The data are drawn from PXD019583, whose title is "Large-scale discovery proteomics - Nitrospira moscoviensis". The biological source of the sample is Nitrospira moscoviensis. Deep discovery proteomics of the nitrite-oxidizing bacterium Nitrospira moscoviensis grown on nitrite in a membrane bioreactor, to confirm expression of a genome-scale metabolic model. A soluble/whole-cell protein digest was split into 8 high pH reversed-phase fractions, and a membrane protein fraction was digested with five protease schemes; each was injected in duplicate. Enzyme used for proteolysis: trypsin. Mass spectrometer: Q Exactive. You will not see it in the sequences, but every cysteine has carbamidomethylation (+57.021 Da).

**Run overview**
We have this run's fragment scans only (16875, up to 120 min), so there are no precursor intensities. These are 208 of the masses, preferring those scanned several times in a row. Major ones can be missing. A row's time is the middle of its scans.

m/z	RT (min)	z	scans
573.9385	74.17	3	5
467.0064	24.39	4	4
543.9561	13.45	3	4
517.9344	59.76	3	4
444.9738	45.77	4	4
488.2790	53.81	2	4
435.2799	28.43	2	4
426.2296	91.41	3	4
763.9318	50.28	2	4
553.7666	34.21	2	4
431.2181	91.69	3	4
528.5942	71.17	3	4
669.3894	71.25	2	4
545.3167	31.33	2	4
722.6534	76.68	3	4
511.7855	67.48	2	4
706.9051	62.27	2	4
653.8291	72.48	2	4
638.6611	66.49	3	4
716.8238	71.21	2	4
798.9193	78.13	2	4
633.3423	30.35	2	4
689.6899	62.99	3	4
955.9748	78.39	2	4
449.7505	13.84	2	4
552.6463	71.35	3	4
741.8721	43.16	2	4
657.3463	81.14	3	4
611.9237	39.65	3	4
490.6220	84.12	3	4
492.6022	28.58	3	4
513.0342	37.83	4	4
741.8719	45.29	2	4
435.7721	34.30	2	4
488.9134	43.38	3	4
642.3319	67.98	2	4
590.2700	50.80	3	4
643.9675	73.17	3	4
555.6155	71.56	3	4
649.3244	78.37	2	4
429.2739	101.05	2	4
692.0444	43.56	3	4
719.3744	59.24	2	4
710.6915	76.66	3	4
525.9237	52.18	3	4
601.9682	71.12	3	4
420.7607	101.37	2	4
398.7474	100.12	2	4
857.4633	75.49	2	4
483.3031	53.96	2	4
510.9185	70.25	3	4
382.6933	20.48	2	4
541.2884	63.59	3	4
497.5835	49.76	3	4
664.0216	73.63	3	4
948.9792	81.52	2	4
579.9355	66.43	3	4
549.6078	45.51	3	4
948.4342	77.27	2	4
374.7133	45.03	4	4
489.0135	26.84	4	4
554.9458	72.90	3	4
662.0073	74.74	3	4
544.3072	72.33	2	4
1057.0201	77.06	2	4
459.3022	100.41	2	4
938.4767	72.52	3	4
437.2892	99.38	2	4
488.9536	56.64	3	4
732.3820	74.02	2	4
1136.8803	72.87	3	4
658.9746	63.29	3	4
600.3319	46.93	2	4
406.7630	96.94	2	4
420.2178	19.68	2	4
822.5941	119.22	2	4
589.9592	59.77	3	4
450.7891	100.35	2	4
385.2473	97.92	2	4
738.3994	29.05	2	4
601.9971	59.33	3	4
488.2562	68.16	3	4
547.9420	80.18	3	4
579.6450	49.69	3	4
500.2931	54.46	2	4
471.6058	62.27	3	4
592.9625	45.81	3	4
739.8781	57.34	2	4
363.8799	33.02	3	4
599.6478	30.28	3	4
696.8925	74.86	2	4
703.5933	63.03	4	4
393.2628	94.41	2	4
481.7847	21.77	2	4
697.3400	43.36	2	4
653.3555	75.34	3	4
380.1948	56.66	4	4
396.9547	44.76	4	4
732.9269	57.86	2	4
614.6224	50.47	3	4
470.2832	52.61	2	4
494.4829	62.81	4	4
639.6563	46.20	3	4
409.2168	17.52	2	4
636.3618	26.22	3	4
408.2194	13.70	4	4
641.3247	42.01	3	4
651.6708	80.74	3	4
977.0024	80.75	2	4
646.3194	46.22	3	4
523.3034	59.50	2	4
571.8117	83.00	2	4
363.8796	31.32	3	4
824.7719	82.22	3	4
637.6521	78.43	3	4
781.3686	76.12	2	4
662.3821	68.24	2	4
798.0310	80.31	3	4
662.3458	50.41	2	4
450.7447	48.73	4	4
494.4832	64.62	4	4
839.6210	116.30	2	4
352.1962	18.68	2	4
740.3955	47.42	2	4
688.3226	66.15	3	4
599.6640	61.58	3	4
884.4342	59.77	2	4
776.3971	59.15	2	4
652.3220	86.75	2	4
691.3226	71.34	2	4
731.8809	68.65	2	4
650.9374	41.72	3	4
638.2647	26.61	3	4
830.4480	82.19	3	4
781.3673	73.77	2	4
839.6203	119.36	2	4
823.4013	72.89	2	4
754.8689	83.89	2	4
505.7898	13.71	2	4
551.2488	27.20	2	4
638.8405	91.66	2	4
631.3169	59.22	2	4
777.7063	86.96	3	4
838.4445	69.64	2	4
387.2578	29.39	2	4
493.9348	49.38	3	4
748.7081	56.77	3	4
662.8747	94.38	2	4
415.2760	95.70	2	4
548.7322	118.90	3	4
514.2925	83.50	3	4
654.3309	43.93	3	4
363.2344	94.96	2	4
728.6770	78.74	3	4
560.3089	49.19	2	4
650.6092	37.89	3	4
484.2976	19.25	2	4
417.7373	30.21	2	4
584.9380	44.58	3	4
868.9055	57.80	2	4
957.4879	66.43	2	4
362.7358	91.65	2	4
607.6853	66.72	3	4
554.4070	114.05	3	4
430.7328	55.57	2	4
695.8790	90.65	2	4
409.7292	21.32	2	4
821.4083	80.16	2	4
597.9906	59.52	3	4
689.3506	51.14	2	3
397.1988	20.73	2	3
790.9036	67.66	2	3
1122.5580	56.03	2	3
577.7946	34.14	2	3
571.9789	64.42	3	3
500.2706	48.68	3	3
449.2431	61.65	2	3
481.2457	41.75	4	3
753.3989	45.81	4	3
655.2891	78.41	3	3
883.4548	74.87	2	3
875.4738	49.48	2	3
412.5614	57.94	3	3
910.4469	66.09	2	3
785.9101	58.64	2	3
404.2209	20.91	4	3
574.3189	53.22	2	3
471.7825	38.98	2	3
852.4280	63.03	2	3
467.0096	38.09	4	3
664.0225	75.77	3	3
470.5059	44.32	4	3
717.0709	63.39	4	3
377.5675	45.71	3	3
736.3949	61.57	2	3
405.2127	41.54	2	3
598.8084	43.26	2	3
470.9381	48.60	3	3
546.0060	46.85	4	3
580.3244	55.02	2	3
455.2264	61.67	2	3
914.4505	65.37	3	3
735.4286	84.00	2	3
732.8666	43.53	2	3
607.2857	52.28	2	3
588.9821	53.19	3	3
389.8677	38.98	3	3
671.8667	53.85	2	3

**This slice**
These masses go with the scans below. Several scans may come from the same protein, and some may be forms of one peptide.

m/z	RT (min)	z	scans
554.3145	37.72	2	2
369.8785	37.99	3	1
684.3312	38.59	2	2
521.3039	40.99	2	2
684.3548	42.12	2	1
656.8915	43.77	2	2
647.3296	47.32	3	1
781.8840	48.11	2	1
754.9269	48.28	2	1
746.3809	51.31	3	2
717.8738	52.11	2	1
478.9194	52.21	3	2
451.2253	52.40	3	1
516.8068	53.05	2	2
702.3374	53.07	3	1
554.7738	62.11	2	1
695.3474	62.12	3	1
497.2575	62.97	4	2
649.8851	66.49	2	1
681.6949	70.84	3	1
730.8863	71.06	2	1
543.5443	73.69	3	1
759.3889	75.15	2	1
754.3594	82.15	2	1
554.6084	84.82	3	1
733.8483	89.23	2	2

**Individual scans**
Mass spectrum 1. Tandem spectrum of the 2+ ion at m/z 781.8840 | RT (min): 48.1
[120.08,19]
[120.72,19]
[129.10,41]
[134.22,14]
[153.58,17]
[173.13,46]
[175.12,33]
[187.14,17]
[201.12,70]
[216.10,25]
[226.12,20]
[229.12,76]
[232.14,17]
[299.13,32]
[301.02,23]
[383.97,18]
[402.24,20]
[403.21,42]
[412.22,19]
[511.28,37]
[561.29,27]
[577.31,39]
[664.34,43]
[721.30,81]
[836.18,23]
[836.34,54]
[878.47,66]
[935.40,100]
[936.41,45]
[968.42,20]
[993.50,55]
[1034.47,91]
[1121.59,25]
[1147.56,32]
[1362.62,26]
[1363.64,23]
What it could be:
1) VTGGTLVVDCGTPMR: 0.99
Explained peaks:
a2: 173.13
y1: 175.12
b2: 201.12
TGG internal: 216.10
y3: 403.21
b6-H2O: 511.28
y5: 561.29
y6: 721.30
y7: 836.34
y8: 935.40
y9: 1034.47
y10: 1147.56
Probably co-isolated: VEVDKDTLSPTFGR, 2+, precursor 782.40. Ions: b2 229.12, y2 232.14, y5 577.31, y6 664.34, y8 878.47, y9 993.50, y10 1121.59

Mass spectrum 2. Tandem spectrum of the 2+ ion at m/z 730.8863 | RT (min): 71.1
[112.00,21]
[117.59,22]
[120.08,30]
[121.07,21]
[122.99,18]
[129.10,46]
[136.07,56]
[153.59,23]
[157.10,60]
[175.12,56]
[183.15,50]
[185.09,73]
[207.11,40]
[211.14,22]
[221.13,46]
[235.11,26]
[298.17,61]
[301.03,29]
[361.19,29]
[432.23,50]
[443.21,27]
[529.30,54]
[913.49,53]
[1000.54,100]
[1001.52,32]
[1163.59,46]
What it could be:
1) SPLYSGVIDSIGPR: 0.90
Explained peaks:
immonium Y: 136.07
a2: 157.10
y1: 175.12
PL-CO internal: 183.15
b2: 185.09
PL internal: 211.14
b3: 298.17
y5: 529.30
y9: 913.49
y10: 1000.54
y11: 1163.59

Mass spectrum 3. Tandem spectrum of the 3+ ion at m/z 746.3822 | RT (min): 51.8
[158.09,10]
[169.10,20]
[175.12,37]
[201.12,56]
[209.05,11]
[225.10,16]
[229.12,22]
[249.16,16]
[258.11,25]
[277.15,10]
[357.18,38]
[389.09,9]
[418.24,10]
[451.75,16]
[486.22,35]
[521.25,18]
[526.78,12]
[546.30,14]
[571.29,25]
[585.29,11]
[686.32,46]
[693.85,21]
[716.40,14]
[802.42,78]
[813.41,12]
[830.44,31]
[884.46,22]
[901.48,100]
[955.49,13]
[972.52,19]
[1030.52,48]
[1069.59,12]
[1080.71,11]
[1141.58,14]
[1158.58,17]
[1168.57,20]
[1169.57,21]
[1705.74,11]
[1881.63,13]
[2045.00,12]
What it could be:
1) YILNHQVDANPAANGLQTAAR: 0.90
Explained peaks:
y1-NH3: 158.09
y1: 175.12
a2: 249.16
b2: 277.15
y4: 418.24
y11-NH3²⁺: 526.78
y5: 546.30
y7: 716.40
y8-NH3: 813.41
y8: 830.44
y9-NH3: 884.46
y9: 901.48
y10-NH3: 955.49
y10: 972.52
y11: 1069.59
b10: 1168.57
b10 isotope: 1169.57
b20-H2O: 2045.00

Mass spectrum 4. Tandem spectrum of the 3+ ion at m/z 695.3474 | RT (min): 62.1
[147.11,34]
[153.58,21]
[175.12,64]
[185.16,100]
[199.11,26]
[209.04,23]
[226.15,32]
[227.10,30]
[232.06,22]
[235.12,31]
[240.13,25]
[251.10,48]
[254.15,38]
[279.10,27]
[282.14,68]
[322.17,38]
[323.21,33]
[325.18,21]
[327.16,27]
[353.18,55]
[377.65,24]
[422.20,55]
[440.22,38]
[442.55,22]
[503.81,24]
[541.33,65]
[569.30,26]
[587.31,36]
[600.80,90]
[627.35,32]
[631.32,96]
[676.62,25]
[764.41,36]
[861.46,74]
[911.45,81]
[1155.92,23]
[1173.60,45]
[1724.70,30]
What it could be:
1) (pyro)-QGLASVEKDPSQPHFGYIK: 0.90
Explained peaks:
y1: 147.11
a3: 254.15
b3: 282.14
a4: 325.18
b4: 353.18
b5-H2O: 422.20
b5: 440.22
y10²⁺: 587.31
y5: 627.35
y6: 764.41
y7: 861.46
b9: 911.45
y10: 1173.60

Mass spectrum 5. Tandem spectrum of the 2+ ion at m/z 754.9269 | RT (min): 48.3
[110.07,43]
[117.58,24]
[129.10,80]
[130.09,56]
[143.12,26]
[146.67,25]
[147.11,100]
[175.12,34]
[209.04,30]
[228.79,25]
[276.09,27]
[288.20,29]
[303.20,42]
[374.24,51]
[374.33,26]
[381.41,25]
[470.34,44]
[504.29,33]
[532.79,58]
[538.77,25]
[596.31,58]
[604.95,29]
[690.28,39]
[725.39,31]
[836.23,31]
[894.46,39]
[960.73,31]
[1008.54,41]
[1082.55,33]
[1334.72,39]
What it could be:
1) RPNIDGLQLGAAGVK: 0.99
Explained peaks:
y1-H2O: 129.10
y1-NH3: 130.09
y1: 147.11
y3: 303.20
y4: 374.24
b9²⁺: 504.29
b10²⁺: 532.79
b5: 596.31

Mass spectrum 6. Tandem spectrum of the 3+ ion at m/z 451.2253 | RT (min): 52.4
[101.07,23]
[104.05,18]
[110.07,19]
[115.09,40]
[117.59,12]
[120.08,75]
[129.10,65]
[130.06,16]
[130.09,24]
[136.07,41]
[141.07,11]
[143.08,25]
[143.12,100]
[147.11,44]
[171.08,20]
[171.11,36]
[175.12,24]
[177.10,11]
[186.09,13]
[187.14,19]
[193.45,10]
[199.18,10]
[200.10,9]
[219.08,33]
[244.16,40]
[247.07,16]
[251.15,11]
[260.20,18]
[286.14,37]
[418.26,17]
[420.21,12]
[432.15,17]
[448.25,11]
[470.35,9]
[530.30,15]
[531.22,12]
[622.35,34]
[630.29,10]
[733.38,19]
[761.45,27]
What it could be:
1) AVDMNAQGFGTLK: 0.99
Explained peaks:
immonium Q: 101.07
immonium M: 104.05
immonium F: 120.08
y1-H2O: 129.10
y1-NH3: 130.09
a2: 143.12
y1: 147.11
b2: 171.11
NA internal: 186.09
AQ internal: 200.10
DM-CO internal: 219.08
DM internal: 247.07
y2: 260.20
b3: 286.14
y4: 418.26
DMNA internal: 432.15
b5: 531.22
y6: 622.35
y7-NH3: 733.38

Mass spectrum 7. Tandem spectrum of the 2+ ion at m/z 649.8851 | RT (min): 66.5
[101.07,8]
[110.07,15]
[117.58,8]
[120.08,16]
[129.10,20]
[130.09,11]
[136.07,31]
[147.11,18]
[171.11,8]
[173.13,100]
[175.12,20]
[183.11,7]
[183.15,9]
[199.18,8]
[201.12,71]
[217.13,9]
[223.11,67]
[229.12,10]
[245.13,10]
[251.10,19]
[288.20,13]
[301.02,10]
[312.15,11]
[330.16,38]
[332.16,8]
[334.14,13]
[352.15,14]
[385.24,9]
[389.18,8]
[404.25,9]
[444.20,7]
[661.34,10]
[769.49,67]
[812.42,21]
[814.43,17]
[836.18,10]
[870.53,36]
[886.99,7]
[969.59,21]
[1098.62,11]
What it could be:
1) SLEVTPTIVALR: 0.99
Explained peaks:
VA internal: 171.11
a2: 173.13
y1: 175.12
b2-H2O: 183.11
b2: 201.12
EV internal: 229.12
y2: 288.20
b3-H2O: 312.15
b3: 330.16
y7²⁺: 385.24
y7: 769.49
y8: 870.53
y9: 969.59
y10: 1098.62

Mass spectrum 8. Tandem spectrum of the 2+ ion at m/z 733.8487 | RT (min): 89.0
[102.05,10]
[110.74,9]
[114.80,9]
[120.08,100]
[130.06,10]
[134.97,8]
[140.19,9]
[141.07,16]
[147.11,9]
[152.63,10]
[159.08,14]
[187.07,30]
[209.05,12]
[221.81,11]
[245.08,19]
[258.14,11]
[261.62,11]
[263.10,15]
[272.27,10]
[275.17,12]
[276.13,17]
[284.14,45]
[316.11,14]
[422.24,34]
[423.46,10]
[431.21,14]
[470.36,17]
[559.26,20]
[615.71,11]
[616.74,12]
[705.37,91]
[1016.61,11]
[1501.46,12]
What it could be:
1) GEFDEAIPWFQK: 0.90
Explained peaks:
immonium E: 102.05
immonium F: 120.08
y1: 147.11
a2: 159.08
b2: 187.07
DE internal: 245.08
y2-NH3: 258.14
FD internal: 263.10
y2: 275.17
FQ internal: 276.13
PW internal: 284.14
DEA internal: 316.11
y3: 422.24
PWF internal: 431.21
PWFQ internal: 559.26
y5: 705.37

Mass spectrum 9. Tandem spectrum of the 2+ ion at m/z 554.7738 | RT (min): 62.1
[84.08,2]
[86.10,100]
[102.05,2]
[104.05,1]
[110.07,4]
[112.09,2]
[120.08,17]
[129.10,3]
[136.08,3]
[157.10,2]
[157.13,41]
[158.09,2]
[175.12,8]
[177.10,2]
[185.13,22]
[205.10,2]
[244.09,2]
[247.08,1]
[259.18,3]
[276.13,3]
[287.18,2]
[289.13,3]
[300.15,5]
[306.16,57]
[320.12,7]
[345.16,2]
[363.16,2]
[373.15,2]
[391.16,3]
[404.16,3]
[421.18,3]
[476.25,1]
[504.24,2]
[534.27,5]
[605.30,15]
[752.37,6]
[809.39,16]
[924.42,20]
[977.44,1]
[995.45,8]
What it could be:
1) LADGFALDMR: 0.99
Explained peaks:
immonium L/I: 86.10
immonium M: 104.05
immonium R-NH3: 112.09
immonium F: 120.08
a2: 157.13
y1-NH3: 158.09
y1: 175.12
GF-CO internal: 177.10
b2: 185.13
GF internal: 205.10
ADG internal: 244.09
DM internal: 247.08
GFA internal: 276.13
y2-NH3: 289.13
b3: 300.15
y2: 306.16
DGF internal: 320.12
ADGF internal: 391.16
y3-NH3: 404.16
y3: 421.18
a5: 476.25
b5: 504.24
y4: 534.27
y5: 605.30
y6: 752.37
y7: 809.39
y8: 924.42
y9-H2O: 977.44
y9: 995.45

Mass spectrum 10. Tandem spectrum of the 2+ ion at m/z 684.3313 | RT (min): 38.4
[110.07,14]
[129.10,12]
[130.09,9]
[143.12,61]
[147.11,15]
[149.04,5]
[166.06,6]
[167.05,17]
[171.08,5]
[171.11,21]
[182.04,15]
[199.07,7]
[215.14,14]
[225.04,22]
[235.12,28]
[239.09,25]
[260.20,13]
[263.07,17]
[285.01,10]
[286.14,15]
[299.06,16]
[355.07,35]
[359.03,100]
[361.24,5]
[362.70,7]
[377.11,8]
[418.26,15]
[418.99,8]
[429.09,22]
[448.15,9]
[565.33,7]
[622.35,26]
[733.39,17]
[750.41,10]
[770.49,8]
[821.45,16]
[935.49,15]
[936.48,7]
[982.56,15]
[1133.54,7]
Against scan 6, the neutral mass is about 15.99 Da heavier. Recurring here: scan 6's b2, b3, y1, y2, y4 and y6.
What it could be:
1) AVDM(ox)NAQGFGTLK: 0.99
Explained peaks:
y1-H2O: 129.10
y1-NH3: 130.09
a2: 143.12
y1: 147.11
b2: 171.11
y2: 260.20
b3: 286.14
y3: 361.24
DM(ox)N internal: 377.11
y4: 418.26
DM(ox)NA internal: 448.15
y5: 565.33
y6: 622.35
y7-NH3: 733.39
y7: 750.41
y8: 821.45
y9: 935.49

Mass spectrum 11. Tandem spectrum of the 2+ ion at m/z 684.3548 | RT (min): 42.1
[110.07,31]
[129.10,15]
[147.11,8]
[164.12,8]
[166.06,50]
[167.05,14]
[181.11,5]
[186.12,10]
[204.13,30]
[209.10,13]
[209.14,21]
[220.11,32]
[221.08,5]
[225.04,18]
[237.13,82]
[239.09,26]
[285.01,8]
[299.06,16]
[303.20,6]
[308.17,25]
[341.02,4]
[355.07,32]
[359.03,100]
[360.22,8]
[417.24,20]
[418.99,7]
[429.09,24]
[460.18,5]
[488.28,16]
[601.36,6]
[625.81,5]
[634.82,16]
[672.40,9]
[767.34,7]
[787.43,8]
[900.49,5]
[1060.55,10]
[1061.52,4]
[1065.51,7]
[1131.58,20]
What it could be:
1) VHACLDALAGGVGK: 0.99
Explained peaks:
immonium H: 110.07
y1-H2O: 129.10
y1: 147.11
HA-CO internal: 181.11
y2-H2O: 186.12
y2: 204.13
HA internal: 209.10
a2: 209.14
b2: 237.13
y3: 303.20
b3: 308.17
y4: 360.22
y5: 417.24
ACLD internal: 460.18
y6: 488.28
y7: 601.36
y13-H2O²⁺: 625.81
y13²⁺: 634.82
y8: 672.40
b7: 767.34
y9: 787.43
y11: 1060.55
b11: 1065.51
y12: 1131.58

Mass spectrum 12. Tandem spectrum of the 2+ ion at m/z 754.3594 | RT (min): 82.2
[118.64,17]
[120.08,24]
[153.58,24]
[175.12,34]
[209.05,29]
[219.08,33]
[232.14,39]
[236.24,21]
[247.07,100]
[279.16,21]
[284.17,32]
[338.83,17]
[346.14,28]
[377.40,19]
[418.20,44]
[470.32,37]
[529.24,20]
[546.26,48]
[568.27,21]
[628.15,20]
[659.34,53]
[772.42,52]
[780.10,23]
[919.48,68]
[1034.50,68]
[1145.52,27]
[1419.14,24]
What it could be:
1) MDVQDFLIQGEGR: 0.99
Explained peaks:
immonium F: 120.08
y1: 175.12
a2: 219.08
y2: 232.14
b2: 247.07
b3: 346.14
y4: 418.20
y5-NH3: 529.24
y5: 546.26
y6: 659.34
y7: 772.42

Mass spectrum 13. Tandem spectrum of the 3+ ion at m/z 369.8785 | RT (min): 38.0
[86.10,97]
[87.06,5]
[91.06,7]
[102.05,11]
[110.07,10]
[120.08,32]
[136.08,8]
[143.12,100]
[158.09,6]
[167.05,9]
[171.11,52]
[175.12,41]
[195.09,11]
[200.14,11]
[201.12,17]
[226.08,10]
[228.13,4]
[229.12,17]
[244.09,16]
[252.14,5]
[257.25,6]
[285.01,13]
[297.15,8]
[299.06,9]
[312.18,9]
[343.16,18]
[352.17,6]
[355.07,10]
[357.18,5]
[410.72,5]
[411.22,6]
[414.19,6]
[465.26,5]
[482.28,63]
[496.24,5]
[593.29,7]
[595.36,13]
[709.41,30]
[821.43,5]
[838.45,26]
What it could be:
1) VAVENILGHR: 0.99
Explained peaks:
immonium L/I: 86.10
immonium N: 87.06
immonium E: 102.05
immonium H: 110.07
a2: 143.12
y1-NH3: 158.09
b2: 171.11
y1: 175.12
GH internal: 195.09
NI-CO internal: 200.14
VE-CO internal: 201.12
EN-H2O internal: 226.08
NI internal: 228.13
VE internal: 229.12
EN internal: 244.09
y2: 312.18
VEN internal: 343.16
y3-NH3: 352.17
ENI internal: 357.18
y7-H2O²⁺: 410.72
AVEN internal: 414.19
y4-NH3: 465.26
y4: 482.28
b5-NH3: 496.24
y5: 595.36
y6: 709.41
y7-NH3: 821.43
y7: 838.45

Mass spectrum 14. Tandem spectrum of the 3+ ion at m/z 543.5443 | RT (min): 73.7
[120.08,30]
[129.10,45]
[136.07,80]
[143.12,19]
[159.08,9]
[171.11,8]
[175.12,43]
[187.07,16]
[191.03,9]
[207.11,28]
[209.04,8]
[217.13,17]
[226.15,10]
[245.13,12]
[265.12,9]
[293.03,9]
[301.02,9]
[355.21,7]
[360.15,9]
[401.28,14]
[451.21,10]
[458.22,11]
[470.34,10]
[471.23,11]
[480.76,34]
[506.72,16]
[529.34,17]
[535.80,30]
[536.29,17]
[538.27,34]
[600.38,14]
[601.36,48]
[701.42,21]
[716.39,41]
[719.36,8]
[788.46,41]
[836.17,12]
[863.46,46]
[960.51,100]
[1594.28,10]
What it could be: unknown

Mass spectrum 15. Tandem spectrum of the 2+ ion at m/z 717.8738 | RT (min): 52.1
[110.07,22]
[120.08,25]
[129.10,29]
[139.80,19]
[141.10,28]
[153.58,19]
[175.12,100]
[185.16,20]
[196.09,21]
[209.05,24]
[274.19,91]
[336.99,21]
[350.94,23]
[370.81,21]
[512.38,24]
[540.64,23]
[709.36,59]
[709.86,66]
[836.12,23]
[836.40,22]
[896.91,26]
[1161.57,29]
What it could be:
1) RAGEFGFAPVEVR: 0.90
Explained peaks:
immonium F: 120.08
y1: 175.12
y2: 274.19
prec-NH3²⁺: 709.36
prec-NH3²⁺ isotope: 709.86
b8: 836.40
b11: 1161.57

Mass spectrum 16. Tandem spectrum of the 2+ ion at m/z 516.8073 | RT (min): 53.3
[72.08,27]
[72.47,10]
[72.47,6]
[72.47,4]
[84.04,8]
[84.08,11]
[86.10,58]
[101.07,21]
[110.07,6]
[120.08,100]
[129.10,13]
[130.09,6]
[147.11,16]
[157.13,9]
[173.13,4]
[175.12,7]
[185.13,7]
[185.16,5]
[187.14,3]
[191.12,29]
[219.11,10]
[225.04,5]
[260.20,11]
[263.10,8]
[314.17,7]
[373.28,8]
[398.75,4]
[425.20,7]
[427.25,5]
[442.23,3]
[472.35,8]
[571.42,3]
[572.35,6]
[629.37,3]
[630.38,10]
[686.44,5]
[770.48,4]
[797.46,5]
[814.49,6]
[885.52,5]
What it could be:
1) FAQDVVLLK: 0.99
Explained peaks:
immonium V: 72.08
immonium Q-NH3: 84.04
immonium K-NH3: 84.08
immonium L/I: 86.10
immonium Q: 101.07
immonium F: 120.08
y1-H2O: 129.10
y1-NH3: 130.09
y1: 147.11
a2: 191.12
b2: 219.11
y2: 260.20
DVV internal: 314.17
y3: 373.28
y7-H2O²⁺: 398.75
QDVV internal: 442.23
y4: 472.35
y5: 571.42
y6: 686.44
y7-NH3: 797.46
y7: 814.49

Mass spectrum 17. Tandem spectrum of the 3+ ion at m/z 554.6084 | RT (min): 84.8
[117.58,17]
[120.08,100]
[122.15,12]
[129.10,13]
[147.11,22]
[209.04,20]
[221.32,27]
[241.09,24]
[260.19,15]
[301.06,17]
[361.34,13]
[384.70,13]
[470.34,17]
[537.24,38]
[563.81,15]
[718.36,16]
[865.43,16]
What it could be:
1) HVDNAFLFDIDDLK: 0.90
Explained peaks:
immonium F: 120.08
y1-H2O: 129.10
y1: 147.11
y2: 260.19
b5: 537.24
y6: 718.36
y7: 865.43

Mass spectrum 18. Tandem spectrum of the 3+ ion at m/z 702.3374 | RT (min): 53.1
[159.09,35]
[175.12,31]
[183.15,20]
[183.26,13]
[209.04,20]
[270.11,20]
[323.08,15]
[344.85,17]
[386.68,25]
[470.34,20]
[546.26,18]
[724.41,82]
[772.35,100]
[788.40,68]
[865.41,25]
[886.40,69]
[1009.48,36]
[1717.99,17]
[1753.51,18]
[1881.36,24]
What it could be:
1) GKSTATYWNPLNPENQER: 0.90
Explained peaks:
immonium W: 159.09
y1: 175.12
y6²⁺: 386.68
y4: 546.26
y6: 772.35
y7: 886.40
b9: 1009.48

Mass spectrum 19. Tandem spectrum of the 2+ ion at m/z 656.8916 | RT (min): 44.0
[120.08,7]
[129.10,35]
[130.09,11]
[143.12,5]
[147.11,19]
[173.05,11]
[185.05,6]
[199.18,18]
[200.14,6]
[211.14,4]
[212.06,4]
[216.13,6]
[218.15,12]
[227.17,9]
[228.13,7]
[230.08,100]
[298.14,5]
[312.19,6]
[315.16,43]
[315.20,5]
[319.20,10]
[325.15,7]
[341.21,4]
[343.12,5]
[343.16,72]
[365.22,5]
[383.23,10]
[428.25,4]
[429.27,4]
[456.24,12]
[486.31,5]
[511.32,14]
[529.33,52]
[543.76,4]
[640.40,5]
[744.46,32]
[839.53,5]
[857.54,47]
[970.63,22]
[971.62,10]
What it could be:
1) DGGLILSKPLTAK: 0.99
Explained peaks:
y1-H2O: 129.10
y1-NH3: 130.09
y1: 147.11
b2: 173.05
LI-CO internal: 199.18
y2-H2O: 200.14
PL internal: 211.14
b3-H2O: 212.06
SK internal: 216.13
y2: 218.15
LI internal: 227.17
GGL internal: 228.13
b3: 230.08
PLT internal: 312.19
a4: 315.16
y3: 319.20
b4-H2O: 325.15
GGLI internal: 341.21
b4: 343.16
PLTA internal: 383.23
a5: 428.25
b5: 456.24
y5-H2O: 511.32
y5: 529.33
y6-NH3: 640.40
y7: 744.46
y8-H2O: 839.53
y8: 857.54
y9: 970.63

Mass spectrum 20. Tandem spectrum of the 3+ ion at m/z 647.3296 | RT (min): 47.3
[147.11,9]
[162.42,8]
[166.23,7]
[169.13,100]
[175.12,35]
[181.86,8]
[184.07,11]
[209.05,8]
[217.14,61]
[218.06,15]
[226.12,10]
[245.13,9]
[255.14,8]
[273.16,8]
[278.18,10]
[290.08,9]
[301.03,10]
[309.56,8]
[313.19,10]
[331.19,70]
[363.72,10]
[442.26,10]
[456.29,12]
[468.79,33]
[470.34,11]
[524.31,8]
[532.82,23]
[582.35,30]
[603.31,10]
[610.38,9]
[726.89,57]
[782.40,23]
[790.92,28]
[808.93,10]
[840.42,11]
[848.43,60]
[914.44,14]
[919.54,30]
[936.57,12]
What it could be:
1) LMDQCEVQPIGGRPAIR: 0.99
Explained peaks:
y1: 175.12
a2: 217.14
QP internal: 226.12
b2: 245.13
CE internal: 290.08
y7²⁺: 363.72
y4: 456.29
y9²⁺: 468.79
y10-NH3²⁺: 524.31
y10²⁺: 532.82
y11²⁺: 582.35
y13²⁺: 726.89
y14-NH3²⁺: 782.40
y14²⁺: 790.92
y15²⁺: 848.43
y9-NH3: 919.54
y9: 936.57

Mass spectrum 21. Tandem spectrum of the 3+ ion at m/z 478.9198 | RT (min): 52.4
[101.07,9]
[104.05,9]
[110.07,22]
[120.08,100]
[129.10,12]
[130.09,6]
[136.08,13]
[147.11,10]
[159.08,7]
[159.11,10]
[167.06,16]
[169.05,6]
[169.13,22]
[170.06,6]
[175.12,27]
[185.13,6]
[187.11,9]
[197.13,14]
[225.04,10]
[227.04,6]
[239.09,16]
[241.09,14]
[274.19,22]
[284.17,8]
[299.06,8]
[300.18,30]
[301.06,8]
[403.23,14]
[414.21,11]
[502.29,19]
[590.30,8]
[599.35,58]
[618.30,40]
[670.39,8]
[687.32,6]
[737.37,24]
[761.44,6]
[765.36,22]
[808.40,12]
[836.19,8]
What it could be:
1) RAGEFGFAPVEVR: 0.99
Explained peaks:
immonium F: 120.08
PV-CO internal: 169.13
y1: 175.12
PV internal: 197.13
y2: 274.19
y5²⁺: 300.18
y3: 403.23
b4: 414.21
y4: 502.29
a6: 590.30
y5: 599.35
b6: 618.30
y6: 670.39
a7: 737.37
b7: 765.36

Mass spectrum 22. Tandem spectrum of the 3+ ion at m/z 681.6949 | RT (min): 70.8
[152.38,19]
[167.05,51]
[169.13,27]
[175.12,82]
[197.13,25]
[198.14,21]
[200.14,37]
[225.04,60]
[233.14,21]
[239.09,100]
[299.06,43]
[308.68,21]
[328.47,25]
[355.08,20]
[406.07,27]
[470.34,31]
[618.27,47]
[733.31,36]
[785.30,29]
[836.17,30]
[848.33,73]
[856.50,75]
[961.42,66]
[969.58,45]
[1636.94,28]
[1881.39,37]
What it could be:
1) IAAHGPPLVLIIDDQEADR: 0.90
Explained peaks:
y1: 175.12
y5: 618.27
y6: 733.31
y7: 848.33
b9: 856.50
y8: 961.42
b10: 969.58

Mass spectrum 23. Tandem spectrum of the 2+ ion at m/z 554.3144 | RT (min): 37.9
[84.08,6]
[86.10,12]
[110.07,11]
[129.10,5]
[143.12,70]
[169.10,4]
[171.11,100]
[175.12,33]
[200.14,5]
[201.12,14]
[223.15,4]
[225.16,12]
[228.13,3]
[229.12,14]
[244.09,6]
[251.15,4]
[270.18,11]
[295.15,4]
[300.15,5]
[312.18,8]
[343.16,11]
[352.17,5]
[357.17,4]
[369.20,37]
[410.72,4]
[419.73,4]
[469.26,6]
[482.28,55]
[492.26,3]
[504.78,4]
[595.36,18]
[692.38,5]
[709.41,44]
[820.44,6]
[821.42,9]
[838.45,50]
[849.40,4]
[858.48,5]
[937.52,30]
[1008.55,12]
The same neutral mass as scan 13, in a different charge state and at about the same time. The peaks in common include scan 13's b2, y1, y2, y4, y5, y6 and y7.
What it could be:
1) VAVENILGHR: 0.99
Explained peaks:
immonium L/I: 86.10
immonium H: 110.07
a2: 143.12
b2: 171.11
y1: 175.12
NI-CO internal: 200.14
VE-CO internal: 201.12
NI internal: 228.13
VE internal: 229.12
EN internal: 244.09
b3: 270.18
y2-NH3: 295.15
AVE internal: 300.15
y2: 312.18
VEN internal: 343.16
y3-NH3: 352.17
ENI internal: 357.17
y3: 369.20
y7-H2O²⁺: 410.72
y7²⁺: 419.73
y8²⁺: 469.26
y4: 482.28
y9²⁺: 504.78
y5: 595.36
y6-NH3: 692.38
y6: 709.41
y7-H2O: 820.44
y7-NH3: 821.42
y7: 838.45
y8: 937.52
y9: 1008.55

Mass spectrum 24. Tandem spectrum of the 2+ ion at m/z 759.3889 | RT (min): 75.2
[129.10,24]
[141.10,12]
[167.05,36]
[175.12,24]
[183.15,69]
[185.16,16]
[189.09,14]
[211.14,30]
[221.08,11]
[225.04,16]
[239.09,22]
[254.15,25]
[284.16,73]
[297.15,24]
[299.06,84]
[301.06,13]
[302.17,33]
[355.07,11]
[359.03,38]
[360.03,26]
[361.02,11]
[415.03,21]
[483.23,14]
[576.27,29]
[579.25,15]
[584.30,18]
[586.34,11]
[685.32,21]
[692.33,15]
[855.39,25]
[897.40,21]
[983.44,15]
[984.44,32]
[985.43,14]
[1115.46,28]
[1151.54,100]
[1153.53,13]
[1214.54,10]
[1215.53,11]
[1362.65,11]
What it could be:
1) GVPLPAQYLMESGR: 0.99
Explained peaks:
a2: 129.10
y1: 175.12
b3: 254.15
PAQ internal: 297.15
y8-H2O²⁺: 483.23
y10²⁺: 576.27
y5: 579.25
y6: 692.33
y7: 855.39
y8: 983.44
y10: 1151.54
Probably co-isolated: STLVMSPDSEFFR, 2+, precursor 758.36. Ions: b2 189.09, b3 302.17, y5 685.32, y7 897.40, y10 1214.54

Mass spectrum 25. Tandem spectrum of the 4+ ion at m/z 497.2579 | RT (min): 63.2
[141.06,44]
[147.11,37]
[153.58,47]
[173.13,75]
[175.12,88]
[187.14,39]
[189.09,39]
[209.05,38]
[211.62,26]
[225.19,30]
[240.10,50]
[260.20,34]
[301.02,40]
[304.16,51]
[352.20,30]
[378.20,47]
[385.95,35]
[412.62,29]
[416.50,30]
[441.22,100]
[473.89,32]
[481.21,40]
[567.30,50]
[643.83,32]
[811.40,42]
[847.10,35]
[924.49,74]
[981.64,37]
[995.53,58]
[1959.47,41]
What it could be:
1) QQNQELLHALEQLHER: 0.90
Explained peaks:
y1: 175.12
b2-NH3: 240.10
y2: 304.16
y9³⁺: 378.20
y3: 441.22
b4-H2O: 481.21
b11-H2O²⁺: 643.83
y6: 811.40
y7: 924.49
y8: 995.53

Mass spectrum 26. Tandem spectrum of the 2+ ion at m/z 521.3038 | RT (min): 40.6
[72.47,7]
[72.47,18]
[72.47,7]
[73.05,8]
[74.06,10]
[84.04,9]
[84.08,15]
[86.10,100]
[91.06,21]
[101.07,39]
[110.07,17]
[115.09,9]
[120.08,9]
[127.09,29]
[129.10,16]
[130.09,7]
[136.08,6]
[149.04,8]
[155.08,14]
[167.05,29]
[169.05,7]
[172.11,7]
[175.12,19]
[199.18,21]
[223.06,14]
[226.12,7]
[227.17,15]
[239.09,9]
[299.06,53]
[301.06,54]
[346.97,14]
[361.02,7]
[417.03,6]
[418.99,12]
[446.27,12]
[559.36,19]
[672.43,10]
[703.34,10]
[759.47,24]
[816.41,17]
What it could be:
1) GPQSLITVAR: 0.99
Explained peaks:
immonium T: 74.06
immonium Q-NH3: 84.04
immonium L/I: 86.10
immonium Q: 101.07
a2: 127.09
b2: 155.08
y1: 175.12
y4: 446.27
y5: 559.36
y6: 672.43
y7: 759.47

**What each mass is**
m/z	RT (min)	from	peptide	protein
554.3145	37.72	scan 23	VAVENILGHR	lpd
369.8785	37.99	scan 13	VAVENILGHR	lpd
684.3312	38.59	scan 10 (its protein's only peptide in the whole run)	AVDM(ox)NAQGFGTLK	Putative nitrite oxidoreductase, membrane subunit (A0A0K2G877) (rests on one peptide)
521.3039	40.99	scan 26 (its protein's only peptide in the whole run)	GPQSLITVAR	J domain-containing protein (A0A0K2GAF3) (rests on one peptide)
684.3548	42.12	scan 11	VHACLDALAGGVGK	argB
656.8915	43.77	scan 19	DGGLILSKPLTAK	argB
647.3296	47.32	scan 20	LMDQCEVQPIGGRPAIR	histidine kinase (A0A0K2GDR0)
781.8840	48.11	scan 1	VTGGTLVVDCGTPMR	Putative Adenosylcobinamide amidohydrolase (A0A0K2GBB9)
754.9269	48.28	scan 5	RPNIDGLQLGAAGVK	lpd
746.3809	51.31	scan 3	YILNHQVDANPAANGLQTAAR	Putative Adenosylcobinamide amidohydrolase (A0A0K2GBB9)
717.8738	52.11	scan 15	RAGEFGFAPVEVR	lpd
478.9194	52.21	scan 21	RAGEFGFAPVEVR	lpd
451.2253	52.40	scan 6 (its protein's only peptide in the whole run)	AVDMNAQGFGTLK	Putative nitrite oxidoreductase, membrane subunit (A0A0K2G877) (rests on one peptide)
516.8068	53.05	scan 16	FAQDVVLLK	argB
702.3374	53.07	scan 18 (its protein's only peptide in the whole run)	GKSTATYWNPLNPENQER	ChrR-like cupin domain-containing protein (A0A0K2GCR3) (rests on one peptide)
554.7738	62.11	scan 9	LADGFALDMR	Putative Type IV pili biogenesis protein PilQ (A0A0K2G9X9)
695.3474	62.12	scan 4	(pyro)-QGLASVEKDPSQPHFGYIK	Tll0287-like domain-containing protein (A0A0K2G9E0)
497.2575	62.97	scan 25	QQNQELLHALEQLHER	histidine kinase (A0A0K2GDR0)
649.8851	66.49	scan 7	SLEVTPTIVALR	hemA
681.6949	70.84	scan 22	IAAHGPPLVLIIDDQEADR	histidine kinase (A0A0K2GDR0)
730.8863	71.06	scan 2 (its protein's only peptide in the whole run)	SPLYSGVIDSIGPR	gidA (rests on one peptide)
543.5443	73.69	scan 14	unlabelled	-
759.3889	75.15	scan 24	GVPLPAQYLMESGR	Tll0287-like domain-containing protein (A0A0K2G9E0)
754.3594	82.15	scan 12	MDVQDFLIQGEGR	Tetratricopeptide repeat protein (A0A0K2G8W4)
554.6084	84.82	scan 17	HVDNAFLFDIDDLK	hemA
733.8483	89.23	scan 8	GEFDEAIPWFQK	Tetratricopeptide repeat protein (A0A0K2G8W4)

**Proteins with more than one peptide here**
- Scans 1 and 3: 2 peptides of Putative Adenosylcobinamide amidohydrolase (NITMOv2_1841, A0A0K2GBB9). These scans cover residues 15-29 and 45-65 of its 251 residues.
- Scans 4 and 24: 2 peptides of Tll0287-like domain-containing protein (NITMOv2_1038, A0A0K2G9E0). These scans cover residues 82-95 and 127-145 of its 197 residues.
- Scans 5, 15 and 21: 2 peptides of Dihydrolipoyl dehydrogenase (lpd, A0A0K2GJQ9). These scans cover residues 59-71 and 261-275 of its 455 residues.
- Scans 7 and 17: 2 peptides of Glutamyl-tRNA reductase (hemA, A0A0K2GC53). These scans cover residues 292-305 and 339-350 of its 460 residues.
- Scans 8 and 12: 2 peptides of Tetratricopeptide repeat protein (NITMOv2_0946, A0A0K2G8W4). These scans cover residues 1-13 and 101-112 of its 171 residues.
- Scans 11, 16 and 19: 3 peptides of Acetylglutamate kinase (argB, A0A0K2G6U8). These scans cover residues 44-52, 126-138 and 257-270 of its 298 residues.
- Scans 20, 22 and 25: 3 peptides of histidine kinase (NITMOv2_2683, A0A0K2GDR0). These scans cover residues 116-132, 170-185 and 592-610 of its 723 residues.